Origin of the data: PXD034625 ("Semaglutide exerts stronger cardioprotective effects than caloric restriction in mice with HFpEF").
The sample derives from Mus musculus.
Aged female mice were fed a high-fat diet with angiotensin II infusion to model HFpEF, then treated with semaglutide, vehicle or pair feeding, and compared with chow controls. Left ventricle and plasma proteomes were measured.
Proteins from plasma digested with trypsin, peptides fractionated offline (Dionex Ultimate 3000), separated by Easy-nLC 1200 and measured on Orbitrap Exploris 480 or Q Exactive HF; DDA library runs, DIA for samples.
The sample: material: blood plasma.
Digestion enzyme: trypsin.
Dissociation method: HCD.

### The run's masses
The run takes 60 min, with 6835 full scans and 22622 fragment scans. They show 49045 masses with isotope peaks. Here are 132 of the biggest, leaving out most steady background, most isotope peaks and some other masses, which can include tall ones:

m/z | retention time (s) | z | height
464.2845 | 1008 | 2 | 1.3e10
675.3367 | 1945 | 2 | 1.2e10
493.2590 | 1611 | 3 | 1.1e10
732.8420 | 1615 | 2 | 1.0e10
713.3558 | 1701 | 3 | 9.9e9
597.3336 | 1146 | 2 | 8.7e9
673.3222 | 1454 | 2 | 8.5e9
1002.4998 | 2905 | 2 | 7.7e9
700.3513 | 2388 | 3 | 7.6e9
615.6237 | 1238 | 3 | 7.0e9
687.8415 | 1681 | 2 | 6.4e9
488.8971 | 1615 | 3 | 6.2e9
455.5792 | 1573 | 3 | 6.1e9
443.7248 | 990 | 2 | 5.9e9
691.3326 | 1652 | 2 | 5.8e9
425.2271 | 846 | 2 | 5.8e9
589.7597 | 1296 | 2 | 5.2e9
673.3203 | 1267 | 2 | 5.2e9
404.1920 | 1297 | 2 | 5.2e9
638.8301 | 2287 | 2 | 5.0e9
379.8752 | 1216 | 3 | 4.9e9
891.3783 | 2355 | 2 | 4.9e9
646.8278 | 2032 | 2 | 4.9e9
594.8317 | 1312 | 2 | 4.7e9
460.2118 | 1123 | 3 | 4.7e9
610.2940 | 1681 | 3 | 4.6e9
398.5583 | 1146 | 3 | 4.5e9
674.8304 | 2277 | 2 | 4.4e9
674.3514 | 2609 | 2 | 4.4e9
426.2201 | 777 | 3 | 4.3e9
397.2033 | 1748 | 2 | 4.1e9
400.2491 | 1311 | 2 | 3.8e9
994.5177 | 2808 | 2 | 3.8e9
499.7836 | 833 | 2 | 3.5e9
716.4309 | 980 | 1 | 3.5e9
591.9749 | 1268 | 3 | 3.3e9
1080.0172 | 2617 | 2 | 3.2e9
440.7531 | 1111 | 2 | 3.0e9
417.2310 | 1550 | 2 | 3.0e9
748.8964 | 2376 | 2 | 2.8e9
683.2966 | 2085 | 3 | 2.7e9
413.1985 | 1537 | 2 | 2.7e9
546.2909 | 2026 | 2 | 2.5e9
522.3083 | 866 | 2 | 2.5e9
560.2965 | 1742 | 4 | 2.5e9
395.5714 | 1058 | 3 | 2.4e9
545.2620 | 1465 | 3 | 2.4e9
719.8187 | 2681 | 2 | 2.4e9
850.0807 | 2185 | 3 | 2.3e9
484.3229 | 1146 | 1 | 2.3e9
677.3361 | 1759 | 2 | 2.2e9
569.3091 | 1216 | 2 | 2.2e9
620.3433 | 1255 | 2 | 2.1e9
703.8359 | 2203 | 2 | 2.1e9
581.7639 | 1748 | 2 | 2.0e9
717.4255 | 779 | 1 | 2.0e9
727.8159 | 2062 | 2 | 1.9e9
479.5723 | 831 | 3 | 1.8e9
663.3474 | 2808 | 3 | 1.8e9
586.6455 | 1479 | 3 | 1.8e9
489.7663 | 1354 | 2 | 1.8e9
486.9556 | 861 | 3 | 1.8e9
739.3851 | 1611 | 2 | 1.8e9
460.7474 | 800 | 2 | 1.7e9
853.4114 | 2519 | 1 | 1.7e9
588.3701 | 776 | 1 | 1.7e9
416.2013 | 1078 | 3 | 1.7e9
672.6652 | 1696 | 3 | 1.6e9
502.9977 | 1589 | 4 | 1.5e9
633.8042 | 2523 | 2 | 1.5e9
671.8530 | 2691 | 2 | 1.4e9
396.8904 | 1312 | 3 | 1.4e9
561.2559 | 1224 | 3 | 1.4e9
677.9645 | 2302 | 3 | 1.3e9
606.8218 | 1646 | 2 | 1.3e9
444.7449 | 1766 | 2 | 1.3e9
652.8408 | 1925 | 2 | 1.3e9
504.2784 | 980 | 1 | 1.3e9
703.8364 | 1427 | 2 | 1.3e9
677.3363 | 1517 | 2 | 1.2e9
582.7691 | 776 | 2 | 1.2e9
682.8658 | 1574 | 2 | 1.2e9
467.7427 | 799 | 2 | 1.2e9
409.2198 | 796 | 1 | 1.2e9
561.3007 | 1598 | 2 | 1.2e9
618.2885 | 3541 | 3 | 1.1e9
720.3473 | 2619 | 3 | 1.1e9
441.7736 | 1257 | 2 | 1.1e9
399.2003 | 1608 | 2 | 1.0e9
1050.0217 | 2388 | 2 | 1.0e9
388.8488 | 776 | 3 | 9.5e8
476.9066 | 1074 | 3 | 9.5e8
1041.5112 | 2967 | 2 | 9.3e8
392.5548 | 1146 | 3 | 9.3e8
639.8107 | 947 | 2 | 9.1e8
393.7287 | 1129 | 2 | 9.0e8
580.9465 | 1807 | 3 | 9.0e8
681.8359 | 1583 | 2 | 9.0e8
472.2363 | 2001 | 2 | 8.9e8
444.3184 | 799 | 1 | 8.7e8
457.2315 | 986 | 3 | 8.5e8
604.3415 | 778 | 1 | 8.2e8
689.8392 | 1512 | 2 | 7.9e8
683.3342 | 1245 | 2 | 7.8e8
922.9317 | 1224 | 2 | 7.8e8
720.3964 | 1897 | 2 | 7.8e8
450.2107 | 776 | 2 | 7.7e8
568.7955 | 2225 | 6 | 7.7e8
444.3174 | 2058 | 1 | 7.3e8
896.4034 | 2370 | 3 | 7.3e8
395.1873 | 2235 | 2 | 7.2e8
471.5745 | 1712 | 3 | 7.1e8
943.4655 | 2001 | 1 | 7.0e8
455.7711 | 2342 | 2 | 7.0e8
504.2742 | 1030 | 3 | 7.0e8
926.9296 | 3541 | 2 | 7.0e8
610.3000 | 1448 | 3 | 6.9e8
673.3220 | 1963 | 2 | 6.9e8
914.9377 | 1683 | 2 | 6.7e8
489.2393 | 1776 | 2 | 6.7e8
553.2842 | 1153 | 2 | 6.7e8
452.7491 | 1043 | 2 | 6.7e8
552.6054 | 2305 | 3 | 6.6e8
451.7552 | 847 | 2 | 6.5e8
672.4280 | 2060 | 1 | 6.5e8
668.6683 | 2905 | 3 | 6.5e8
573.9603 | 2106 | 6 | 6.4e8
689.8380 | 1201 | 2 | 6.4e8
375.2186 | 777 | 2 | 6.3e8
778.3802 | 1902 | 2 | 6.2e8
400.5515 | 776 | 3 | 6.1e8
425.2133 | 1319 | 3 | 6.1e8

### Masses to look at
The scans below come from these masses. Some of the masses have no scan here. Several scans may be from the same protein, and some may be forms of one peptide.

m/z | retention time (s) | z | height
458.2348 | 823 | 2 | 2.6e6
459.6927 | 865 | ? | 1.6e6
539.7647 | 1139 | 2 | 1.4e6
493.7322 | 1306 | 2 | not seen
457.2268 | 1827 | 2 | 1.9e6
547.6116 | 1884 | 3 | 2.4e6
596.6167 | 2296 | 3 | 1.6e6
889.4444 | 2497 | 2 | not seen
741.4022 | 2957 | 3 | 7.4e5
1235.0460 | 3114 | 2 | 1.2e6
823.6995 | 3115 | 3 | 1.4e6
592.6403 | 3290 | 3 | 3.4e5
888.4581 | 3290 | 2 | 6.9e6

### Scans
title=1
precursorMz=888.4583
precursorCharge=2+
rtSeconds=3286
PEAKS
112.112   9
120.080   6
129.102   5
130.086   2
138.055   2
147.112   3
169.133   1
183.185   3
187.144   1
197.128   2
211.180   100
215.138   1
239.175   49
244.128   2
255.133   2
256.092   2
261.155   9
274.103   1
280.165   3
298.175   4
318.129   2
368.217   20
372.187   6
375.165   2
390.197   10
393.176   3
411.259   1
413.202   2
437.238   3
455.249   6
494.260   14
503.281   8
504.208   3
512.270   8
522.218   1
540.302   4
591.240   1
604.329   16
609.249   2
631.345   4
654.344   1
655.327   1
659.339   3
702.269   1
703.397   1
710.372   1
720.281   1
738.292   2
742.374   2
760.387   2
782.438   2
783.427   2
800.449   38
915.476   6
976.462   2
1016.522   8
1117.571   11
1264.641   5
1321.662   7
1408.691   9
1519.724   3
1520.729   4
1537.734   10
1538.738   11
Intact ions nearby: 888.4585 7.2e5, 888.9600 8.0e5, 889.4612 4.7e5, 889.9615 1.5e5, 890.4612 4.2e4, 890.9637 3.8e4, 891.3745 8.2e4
Fragment annotation: 112.112 [a1], 120.080 [Imm-F], 129.102 [y1-H2O], 130.086 [y1-NH3], 147.112 [y1], 169.133 [internal-PV-CO], 187.144 [internal-TI-CO], 197.128 [internal-PV], 211.180 [a2], 215.138 [internal-TI], 239.175 [b2], 244.128 [y2-NH3], 256.092 [internal-ESG-H2O], 261.155 [y2], 274.103 [internal-ESG], 280.165 [internal-PVT-H2O], 298.175 [internal-PVT], 318.129 [internal-TTD], 368.217 [b3], 372.187 [y3-H2O], 390.197 [y3], 393.176 [internal-SGFT], 411.259 [internal-PVTI], 413.202 [internal-TDPV], 437.238 [b4-H2O], 455.249 [b4], 494.260 [b5-H2O], 503.281 [y4], 512.270 [b5], 540.302 [internal-PVTIE], 604.329 [y5], 631.345 [a6], 654.344 [internal-PVTIEN], 659.339 [b6], 703.397 [y6], 742.374 [b7-H2O], 760.387 [b7], 782.438 [y7-H2O], 783.427 [y7-NH3], 800.449 [y7], 915.476 [y8], 976.462 [b9], 1016.522 [y9], 1117.571 [y10], 1264.641 [y11], 1321.662 [y12], 1408.691 [y13], 1519.724 [y14-H2O], 1520.729 [y14-H2O isotope], 1537.734 [y14], 1538.738 [y14 isotope]
Top hit: [Delta:H(2)C(2)]-LVESGFTTDPVTIENK
Confidence: good

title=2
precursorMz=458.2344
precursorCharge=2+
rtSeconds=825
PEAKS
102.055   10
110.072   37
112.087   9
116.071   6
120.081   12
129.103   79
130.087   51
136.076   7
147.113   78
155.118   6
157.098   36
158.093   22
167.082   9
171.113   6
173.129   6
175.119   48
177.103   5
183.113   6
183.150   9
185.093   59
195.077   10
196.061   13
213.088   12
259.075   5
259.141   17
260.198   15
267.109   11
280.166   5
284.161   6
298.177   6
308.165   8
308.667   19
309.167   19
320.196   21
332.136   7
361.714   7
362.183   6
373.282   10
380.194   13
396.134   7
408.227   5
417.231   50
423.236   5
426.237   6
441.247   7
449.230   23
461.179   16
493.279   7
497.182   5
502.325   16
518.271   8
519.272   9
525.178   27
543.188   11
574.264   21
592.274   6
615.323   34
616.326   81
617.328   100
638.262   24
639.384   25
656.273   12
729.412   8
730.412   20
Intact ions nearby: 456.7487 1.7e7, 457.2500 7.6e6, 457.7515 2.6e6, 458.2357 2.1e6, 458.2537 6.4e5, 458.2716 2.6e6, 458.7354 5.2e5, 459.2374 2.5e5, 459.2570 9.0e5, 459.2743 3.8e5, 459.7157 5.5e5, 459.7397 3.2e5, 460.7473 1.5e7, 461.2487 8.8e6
Fragment annotation: 102.055 [a1], 110.072 [Imm-H], 129.103 [y1-H2O], 130.087 [y1-NH3], 147.113 [y1], 213.088 [b2-CH4SO], 259.075 [b2-H2O], 260.198 [y2], 320.196 [y5++], 362.183 [internal-HEL-H2O], 373.282 [y3], 380.194 [internal-HEL], 396.134 [b3-H2O], 426.237 [precursor-CH4SO++], 449.230 [precursor-H2O++], 493.279 [internal-HELL], 502.325 [y4], 525.178 [b4-H2O], 543.188 [b4], 592.274 [b5-CH4SO], 638.262 [b5-H2O], 639.384 [y5], 656.273 [b5]
Top hit: EM[Oxidation]HELLK
Confidence: firm

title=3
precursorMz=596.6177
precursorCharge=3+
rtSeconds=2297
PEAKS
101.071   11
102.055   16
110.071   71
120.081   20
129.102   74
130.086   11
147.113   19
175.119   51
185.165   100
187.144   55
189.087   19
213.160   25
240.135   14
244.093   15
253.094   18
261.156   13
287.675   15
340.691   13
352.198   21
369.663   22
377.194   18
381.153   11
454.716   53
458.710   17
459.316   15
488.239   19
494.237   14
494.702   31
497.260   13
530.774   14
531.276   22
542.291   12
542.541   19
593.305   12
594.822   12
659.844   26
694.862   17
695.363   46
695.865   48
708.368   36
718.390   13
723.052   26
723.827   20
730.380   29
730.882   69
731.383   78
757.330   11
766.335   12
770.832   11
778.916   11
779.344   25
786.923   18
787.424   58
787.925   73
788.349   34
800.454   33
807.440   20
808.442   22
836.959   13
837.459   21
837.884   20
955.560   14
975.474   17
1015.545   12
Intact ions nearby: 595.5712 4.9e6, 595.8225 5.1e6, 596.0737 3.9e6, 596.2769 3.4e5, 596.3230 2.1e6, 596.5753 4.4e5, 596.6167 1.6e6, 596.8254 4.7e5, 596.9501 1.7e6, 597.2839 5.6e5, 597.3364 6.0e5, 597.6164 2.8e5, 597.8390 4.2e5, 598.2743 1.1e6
Fragment annotation: 102.055 [Imm-E], 120.081 [Imm-F], 129.102 [y1-H2O], 130.086 [y1-NH3], 147.113 [y1], 185.165 [a2], 213.160 [b2], 261.156 [y2], 723.827 [y13++], 779.344 [y14-H2O++], 788.349 [y14++], 800.454 [y7], 837.884 [y15++]
Top hit: LVESGFTTDPVTIENK plus a calcium ion in place of two protons (+37.947 Da), site not determined
Confidence: tentative

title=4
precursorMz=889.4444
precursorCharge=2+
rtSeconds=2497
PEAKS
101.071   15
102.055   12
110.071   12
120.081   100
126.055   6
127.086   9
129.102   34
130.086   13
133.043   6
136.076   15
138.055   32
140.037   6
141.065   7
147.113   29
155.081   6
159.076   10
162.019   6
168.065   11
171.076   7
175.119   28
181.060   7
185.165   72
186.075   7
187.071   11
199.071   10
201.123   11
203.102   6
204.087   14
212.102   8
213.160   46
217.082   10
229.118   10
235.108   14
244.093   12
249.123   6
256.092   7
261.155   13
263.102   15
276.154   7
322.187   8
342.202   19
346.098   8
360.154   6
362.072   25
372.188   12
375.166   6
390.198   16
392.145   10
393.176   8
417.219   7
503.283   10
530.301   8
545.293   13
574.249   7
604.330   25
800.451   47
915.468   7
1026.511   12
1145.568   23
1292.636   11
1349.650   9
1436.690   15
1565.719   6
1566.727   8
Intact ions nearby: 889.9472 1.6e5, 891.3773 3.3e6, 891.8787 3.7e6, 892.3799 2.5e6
Relative to scan 1, this peptide measures about 1.97 Da heavier. Shared peaks include scan 1's y1, y2, y3, y4, y5 and y7.
Fragment annotation: 102.055 [Imm-E], 120.081 [Imm-F], 129.102 [y1-H2O], 130.086 [y1-NH3], 147.113 [y1], 185.165 [a2], 199.071 [internal-ES-H2O], 201.123 [internal-VT], 213.160 [b2], 217.082 [internal-ES], 229.118 [internal-VE], 244.093 [internal-EN], 249.123 [internal-FT], 261.155 [y2], 342.202 [b3], 372.188 [y3-H2O], 390.198 [y3], 393.176 [internal-SGFT], 503.283 [y4], 604.330 [y5], 800.451 [y7], 1026.511 [y9-H2O], 1145.568 [y10], 1292.636 [y11], 1349.650 [y12], 1436.690 [y13], 1565.719 [y14], 1566.727 [y14 isotope]
Top hit: LVESGFTT[Formyl]DPVTIENK
Confidence: tentative
Other possibilities: LVESGFT[Formyl]TDPVTIENK (speculative)

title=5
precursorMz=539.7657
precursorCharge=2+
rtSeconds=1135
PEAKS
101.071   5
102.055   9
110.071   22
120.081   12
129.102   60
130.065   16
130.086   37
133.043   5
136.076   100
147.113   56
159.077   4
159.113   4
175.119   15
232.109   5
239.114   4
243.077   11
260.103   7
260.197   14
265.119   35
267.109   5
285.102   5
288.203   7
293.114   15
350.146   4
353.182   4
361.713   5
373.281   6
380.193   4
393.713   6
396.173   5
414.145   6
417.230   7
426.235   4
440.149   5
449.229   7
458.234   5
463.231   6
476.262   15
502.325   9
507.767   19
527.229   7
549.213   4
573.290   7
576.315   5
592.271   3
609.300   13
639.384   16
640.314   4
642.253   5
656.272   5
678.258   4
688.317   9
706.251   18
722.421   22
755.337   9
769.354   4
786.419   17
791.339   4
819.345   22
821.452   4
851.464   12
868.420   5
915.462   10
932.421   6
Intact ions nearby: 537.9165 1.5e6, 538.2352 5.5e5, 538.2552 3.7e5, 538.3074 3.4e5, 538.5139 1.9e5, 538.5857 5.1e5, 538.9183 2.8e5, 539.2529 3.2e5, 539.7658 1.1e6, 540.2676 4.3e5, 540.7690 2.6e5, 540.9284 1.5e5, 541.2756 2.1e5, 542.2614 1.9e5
Compared with scan 2, the neutral mass is about 163.06 Da heavier. The peaks in common include that scan's y1, y2, y3, y4 and y5. Shifted by that mass: scan 2's b4 to 706.251 (b5 here).
Fragment annotation: 102.055 [Imm-E], 110.071 [Imm-H], 129.102 [y1-H2O], 130.086 [y1-NH3], 136.076 [Imm-Y], 147.113 [y1], 239.114 [internal-HE-CO], 260.197 [y2], 265.119 [a2], 267.109 [internal-HE], 285.102 [internal-M[Oxidation]H], 293.114 [b2], 361.713 [y6-CH4SO++], 373.281 [y3], 380.193 [internal-HEL], 393.713 [y6++], 414.145 [internal-EM[Oxidation]H], 426.235 [y7-CH4SO++], 440.149 [b3], 449.229 [y7-H2O++], 458.234 [y7++], 502.325 [y4], 507.767 [precursor-CH4SO++], 527.229 [internal-M[Oxidation]HEL], 639.384 [y5], 642.253 [b5-CH4SO], 678.258 [a5], 706.251 [b5], 722.421 [y6-CH4SO], 755.337 [b6-CH4SO], 786.419 [y6], 851.464 [y7-CH4SO], 868.420 [b7-CH4SO], 915.462 [y7], 932.421 [b7]
Top hit: YEM[Oxidation]HELLK
Confidence: firm

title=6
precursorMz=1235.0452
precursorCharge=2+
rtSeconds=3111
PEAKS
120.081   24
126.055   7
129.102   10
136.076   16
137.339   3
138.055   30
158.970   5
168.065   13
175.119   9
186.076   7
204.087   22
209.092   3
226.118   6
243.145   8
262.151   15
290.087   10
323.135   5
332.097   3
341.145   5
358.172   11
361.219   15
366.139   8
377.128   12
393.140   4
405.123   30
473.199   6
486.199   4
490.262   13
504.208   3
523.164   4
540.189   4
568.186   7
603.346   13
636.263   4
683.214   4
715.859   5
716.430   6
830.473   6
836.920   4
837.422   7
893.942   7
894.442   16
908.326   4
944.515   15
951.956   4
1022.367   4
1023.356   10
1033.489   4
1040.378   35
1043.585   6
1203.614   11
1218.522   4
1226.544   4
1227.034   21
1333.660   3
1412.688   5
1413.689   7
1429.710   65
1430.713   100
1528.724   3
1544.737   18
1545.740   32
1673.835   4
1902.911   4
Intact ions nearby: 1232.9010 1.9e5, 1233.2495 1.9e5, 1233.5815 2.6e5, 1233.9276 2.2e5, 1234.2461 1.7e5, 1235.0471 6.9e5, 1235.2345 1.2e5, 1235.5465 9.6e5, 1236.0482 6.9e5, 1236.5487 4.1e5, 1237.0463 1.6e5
Fragment annotation: 120.081 [Imm-F], 136.076 [Imm-Y], 175.119 [y1], 243.145 [internal-NK], 262.151 [y2], 358.172 [internal-DNK], 361.219 [y3], 377.128 [a3], 393.140 [internal-YDN], 405.123 [b3], 473.199 [internal-DNKD], 486.199 [internal-PEC[Carbamidomethyl]V], 490.262 [y4], 540.189 [a4], 568.186 [b4], 603.346 [y5], 683.214 [b5], 716.430 [y6], 830.473 [y7], 836.920 [y14++], 837.422 [y14++ isotope], 893.942 [y15++], 908.326 [b7-NH3], 944.515 [y8], 1022.367 [b8-H2O], 1023.356 [b8-NH3], 1040.378 [b8], 1043.585 [y9], 1203.614 [y10], 1412.688 [y12-NH3], 1413.689 [y12-NH3 isotope], 1429.710 [y12], 1430.713 [y12 isotope], 1544.737 [y13], 1545.740 [y13 isotope]
Top hit: C[Carbamidomethyl]N[Ammonia-loss]FYDNKDPEC[Carbamidomethyl]VNNLLEVSR
Confidence: fair

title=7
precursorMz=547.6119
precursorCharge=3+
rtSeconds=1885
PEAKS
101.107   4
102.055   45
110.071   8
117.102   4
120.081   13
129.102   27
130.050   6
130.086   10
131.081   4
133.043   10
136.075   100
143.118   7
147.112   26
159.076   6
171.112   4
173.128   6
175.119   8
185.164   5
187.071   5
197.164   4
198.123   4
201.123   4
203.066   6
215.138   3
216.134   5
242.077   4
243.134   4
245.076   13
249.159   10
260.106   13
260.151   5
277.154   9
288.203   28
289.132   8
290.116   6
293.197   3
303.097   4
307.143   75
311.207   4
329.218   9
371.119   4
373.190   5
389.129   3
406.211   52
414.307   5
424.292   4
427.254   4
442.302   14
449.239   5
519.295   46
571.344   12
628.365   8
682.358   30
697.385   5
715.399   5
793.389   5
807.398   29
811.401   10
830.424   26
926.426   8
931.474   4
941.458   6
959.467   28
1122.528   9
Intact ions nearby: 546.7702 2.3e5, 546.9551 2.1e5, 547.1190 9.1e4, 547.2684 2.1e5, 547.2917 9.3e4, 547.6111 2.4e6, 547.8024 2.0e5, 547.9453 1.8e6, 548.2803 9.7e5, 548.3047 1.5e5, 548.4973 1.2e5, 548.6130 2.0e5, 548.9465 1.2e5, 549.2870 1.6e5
Fragment annotation: 101.107 [a1], 102.055 [Imm-E], 129.102 [y1-H2O], 130.086 [y1-NH3], 133.043 [Imm-C(cam)], 136.075 [Imm-Y], 147.112 [y1], 159.076 [internal-EG-CO], 173.128 [internal-SI-CO], 187.071 [internal-EG], 198.123 [b2-H2O], 201.123 [internal-SI], 203.066 [internal-SD], 215.138 [internal-LE-CO], 216.134 [b2], 243.134 [internal-LE], 245.076 [internal-DE], 249.159 [internal-YL-CO], 260.106 [internal-VC[Carbamidomethyl]], 260.151 [y4++], 277.154 [internal-YL], 289.132 [y2-H2O], 290.116 [y2-NH3], 307.143 [y2], 311.207 [b3-H2O], 329.218 [b3], 373.190 [internal-LVC[Carbamidomethyl]], 389.129 [internal-EGSD], 406.211 [y3], 414.307 [a4], 424.292 [b4-H2O], 442.302 [b4], 519.295 [y4], 571.344 [b5], 628.365 [b6], 682.358 [y5], 697.385 [b7-H2O], 715.399 [b7], 793.389 [y6-H2O], 811.401 [y6], 830.424 [b8], 926.426 [y7], 931.474 [a9], 941.458 [b9-H2O], 959.467 [b9], 1122.528 [b10]
Top hit: KSILEGSDEYLVC[Carbamidomethyl]K
Confidence: firm

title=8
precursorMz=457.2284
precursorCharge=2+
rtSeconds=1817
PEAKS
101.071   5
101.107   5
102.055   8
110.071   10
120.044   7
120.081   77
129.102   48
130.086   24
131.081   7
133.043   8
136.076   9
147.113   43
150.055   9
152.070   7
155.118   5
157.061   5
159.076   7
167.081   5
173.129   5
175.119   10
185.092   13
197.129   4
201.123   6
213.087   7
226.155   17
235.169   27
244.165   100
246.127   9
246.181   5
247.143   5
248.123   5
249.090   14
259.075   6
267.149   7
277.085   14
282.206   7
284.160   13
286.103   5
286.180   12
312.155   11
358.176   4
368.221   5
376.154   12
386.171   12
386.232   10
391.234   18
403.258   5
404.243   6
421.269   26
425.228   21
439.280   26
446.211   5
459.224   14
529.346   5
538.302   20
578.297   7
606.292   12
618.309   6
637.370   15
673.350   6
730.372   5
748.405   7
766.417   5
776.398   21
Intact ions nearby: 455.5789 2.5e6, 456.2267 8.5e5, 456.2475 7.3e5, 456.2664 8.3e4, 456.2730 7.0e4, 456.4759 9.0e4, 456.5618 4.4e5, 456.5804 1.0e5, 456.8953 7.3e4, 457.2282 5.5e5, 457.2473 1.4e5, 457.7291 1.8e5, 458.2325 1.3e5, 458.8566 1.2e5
Fragment annotation: 101.107 [Imm-K], 102.055 [Imm-E], 120.081 [Imm-F], 129.102 [y1-H2O], 130.086 [y1-NH3], 147.113 [y1], 213.087 [b2-CH4SO], 226.155 [y2-H2O], 244.165 [y2], 247.143 [internal-VF], 249.090 [a2], 259.075 [b2-H2O], 277.085 [b2], 312.155 [b3-CH4SO], 376.154 [b3], 391.234 [y3], 425.228 [precursor-CH4SO++], 459.224 [b4-CH4SO], 538.302 [y4], 606.292 [b5-CH4SO], 637.370 [y5], 748.405 [y6-H2O], 766.417 [y6]
Top hit: M[Oxidation]EVFFPK
Confidence: firm

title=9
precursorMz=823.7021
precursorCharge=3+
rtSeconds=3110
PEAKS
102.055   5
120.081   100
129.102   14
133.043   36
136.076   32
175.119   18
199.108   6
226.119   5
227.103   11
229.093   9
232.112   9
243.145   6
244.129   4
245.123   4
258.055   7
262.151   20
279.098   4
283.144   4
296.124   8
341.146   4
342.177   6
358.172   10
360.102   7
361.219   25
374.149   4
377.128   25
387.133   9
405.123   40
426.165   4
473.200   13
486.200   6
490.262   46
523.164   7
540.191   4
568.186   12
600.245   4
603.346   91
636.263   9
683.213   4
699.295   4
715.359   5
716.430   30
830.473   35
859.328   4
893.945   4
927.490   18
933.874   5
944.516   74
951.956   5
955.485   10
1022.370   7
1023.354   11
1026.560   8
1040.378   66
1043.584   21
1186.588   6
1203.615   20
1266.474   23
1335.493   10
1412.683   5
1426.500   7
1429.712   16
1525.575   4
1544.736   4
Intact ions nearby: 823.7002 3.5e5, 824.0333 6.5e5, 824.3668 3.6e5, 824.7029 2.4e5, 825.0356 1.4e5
Fragment annotation: 102.055 [Imm-E], 120.081 [Imm-F], 133.043 [a1], 136.076 [Imm-Y], 175.119 [y1], 199.108 [internal-PE-CO], 227.103 [internal-PE], 229.093 [internal-NN], 243.145 [internal-NK], 244.129 [internal-KD], 245.123 [y2-NH3], 258.055 [b2], 262.151 [y2], 279.098 [internal-YD], 342.177 [internal-NNL], 358.172 [internal-DNK], 361.219 [y3], 374.149 [internal-C[Carbamidomethyl]VN], 377.128 [a3], 387.133 [internal-PEC[Carbamidomethyl]], 405.123 [b3], 426.165 [internal-FYD], 473.200 [internal-DNKD], 486.200 [internal-PEC[Carbamidomethyl]V], 490.262 [y4], 540.191 [a4], 568.186 [b4], 600.245 [internal-PEC[Carbamidomethyl]VN], 603.346 [y5], 683.213 [b5], 715.359 [y12++], 716.430 [y6], 830.473 [y7], 893.945 [y15++], 927.490 [y8-NH3], 933.874 [b15++], 944.516 [y8], 1022.370 [b8-H2O], 1023.354 [b8-NH3], 1026.560 [y9-NH3], 1040.378 [b8], 1043.584 [y9], 1186.588 [y10-NH3], 1203.615 [y10], 1266.474 [b10], 1412.683 [y12-NH3], 1426.500 [b11], 1429.712 [y12], 1525.575 [b12], 1544.736 [y13]
Top hit: C[Carbamidomethyl]N[Ammonia-loss]FYDNKDPEC[Carbamidomethyl]VNNLLEVSR
Confidence: fair

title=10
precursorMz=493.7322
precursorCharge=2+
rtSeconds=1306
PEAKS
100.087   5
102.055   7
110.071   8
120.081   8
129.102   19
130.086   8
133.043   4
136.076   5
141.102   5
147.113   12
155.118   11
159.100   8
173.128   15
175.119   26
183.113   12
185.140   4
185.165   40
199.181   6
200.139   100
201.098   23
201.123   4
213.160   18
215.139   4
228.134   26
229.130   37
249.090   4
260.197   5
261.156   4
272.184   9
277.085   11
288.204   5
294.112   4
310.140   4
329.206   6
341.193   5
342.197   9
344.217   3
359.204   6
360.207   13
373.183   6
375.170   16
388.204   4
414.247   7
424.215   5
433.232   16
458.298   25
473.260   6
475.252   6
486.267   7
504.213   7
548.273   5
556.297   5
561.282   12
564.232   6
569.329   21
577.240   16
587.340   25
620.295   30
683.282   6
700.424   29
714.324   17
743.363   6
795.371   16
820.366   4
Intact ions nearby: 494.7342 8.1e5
Fragment annotation: nothing assigned
Top hit: no peptide assigned

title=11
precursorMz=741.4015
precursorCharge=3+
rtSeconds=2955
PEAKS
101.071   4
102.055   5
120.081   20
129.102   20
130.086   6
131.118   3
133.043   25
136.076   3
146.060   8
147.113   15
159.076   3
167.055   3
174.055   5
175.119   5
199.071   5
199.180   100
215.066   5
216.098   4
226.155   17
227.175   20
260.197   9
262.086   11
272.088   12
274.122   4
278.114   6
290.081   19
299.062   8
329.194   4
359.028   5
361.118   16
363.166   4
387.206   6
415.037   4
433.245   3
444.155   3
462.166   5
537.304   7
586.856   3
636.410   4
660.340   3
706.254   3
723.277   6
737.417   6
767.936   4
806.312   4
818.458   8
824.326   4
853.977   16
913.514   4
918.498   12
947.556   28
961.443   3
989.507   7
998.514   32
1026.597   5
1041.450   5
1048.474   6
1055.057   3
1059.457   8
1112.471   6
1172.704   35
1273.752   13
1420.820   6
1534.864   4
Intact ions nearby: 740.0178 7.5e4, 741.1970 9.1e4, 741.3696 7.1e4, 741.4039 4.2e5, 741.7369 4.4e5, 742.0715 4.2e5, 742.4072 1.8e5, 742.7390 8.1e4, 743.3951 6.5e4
Fragment annotation: 102.055 [Imm-E], 120.081 [Imm-F], 129.102 [y1-H2O], 130.086 [y1-NH3], 133.043 [Imm-C(cam)], 147.113 [y1], 199.180 [a2], 216.098 [internal-TN], 226.155 [internal-PK], 227.175 [b2], 260.197 [y2], 262.086 [internal-C[Carbamidomethyl]E-CO], 274.122 [internal-IC[Carbamidomethyl]], 278.114 [internal-SW[Trp->Kynurenin]], 290.081 [internal-C[Carbamidomethyl]E], 361.118 [internal-C[Carbamidomethyl]EA], 363.166 [internal-TNF], 387.206 [b3], 433.245 [y3-NH3], 462.166 [internal-C[Carbamidomethyl]EAT], 537.304 [y4], 586.856 [y10++], 636.410 [internal-PKPITV], 737.417 [y6], 767.936 [y13++], 818.458 [y14++], 853.977 [y15++], 918.498 [y16++], 947.556 [y8], 989.507 [y17-H2O++], 998.514 [y17++], 1055.057 [y18++], 1172.704 [y10], 1273.752 [y11], 1420.820 [y12], 1534.864 [y13]
Top hit: LIC[Carbamidomethyl]EATNFTPKPITVSW[Trp->Kynurenin]LK
Confidence: good

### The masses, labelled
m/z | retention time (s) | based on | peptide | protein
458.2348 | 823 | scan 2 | EM[Oxidation]HELLK | Serpina10
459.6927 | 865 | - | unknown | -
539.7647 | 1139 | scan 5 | YEM[Oxidation]HELLK | Serpina10
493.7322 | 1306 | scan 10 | unknown | -
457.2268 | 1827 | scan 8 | M[Oxidation]EVFFPK | Serpina10
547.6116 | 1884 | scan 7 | KSILEGSDEYLVC[Carbamidomethyl]K | Ighm
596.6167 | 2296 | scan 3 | LVESGFTTDPVTIENK + a calcium ion in place of two protons (+37.947 Da) (site open) (only a guess) | Ighm, if the peptide is right
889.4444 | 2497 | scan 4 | LVESGFTT[Formyl]DPVTIENK (site uncertain) | Ighm
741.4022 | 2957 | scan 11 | LIC[Carbamidomethyl]EATNFTPKPITVSW[Trp->Kynurenin]LK | Ighm
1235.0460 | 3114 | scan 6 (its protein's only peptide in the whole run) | C[Carbamidomethyl]N[Ammonia-loss]FYDNKDPEC[Carbamidomethyl]VNNLLEVSR (uncertain) | Ctsa, if the peptide is right (rests on one peptide)
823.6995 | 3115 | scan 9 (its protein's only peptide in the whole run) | C[Carbamidomethyl]N[Ammonia-loss]FYDNKDPEC[Carbamidomethyl]VNNLLEVSR (uncertain) | Ctsa, if the peptide is right (rests on one peptide)
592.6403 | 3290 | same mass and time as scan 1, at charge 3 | [Delta:H(2)C(2)]-LVESGFTTDPVTIENK | Ighm
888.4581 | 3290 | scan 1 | [Delta:H(2)C(2)]-LVESGFTTDPVTIENK | Ighm

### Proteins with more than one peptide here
- Scans 1, 4, 7 and 11: 3 peptides of Immunoglobulin heavy constant mu (Ighm, P01872). These scans cover residues 76-89, 133-151 and 155-170 of its 454 residues. Scan 3 may belong here too.
- Scans 2, 5 and 8: 3 peptides of Protein Z-dependent protease inhibitor (Serpina10, Q8R121). These scans cover residues 337-343 and 350-357 of its 448 residues.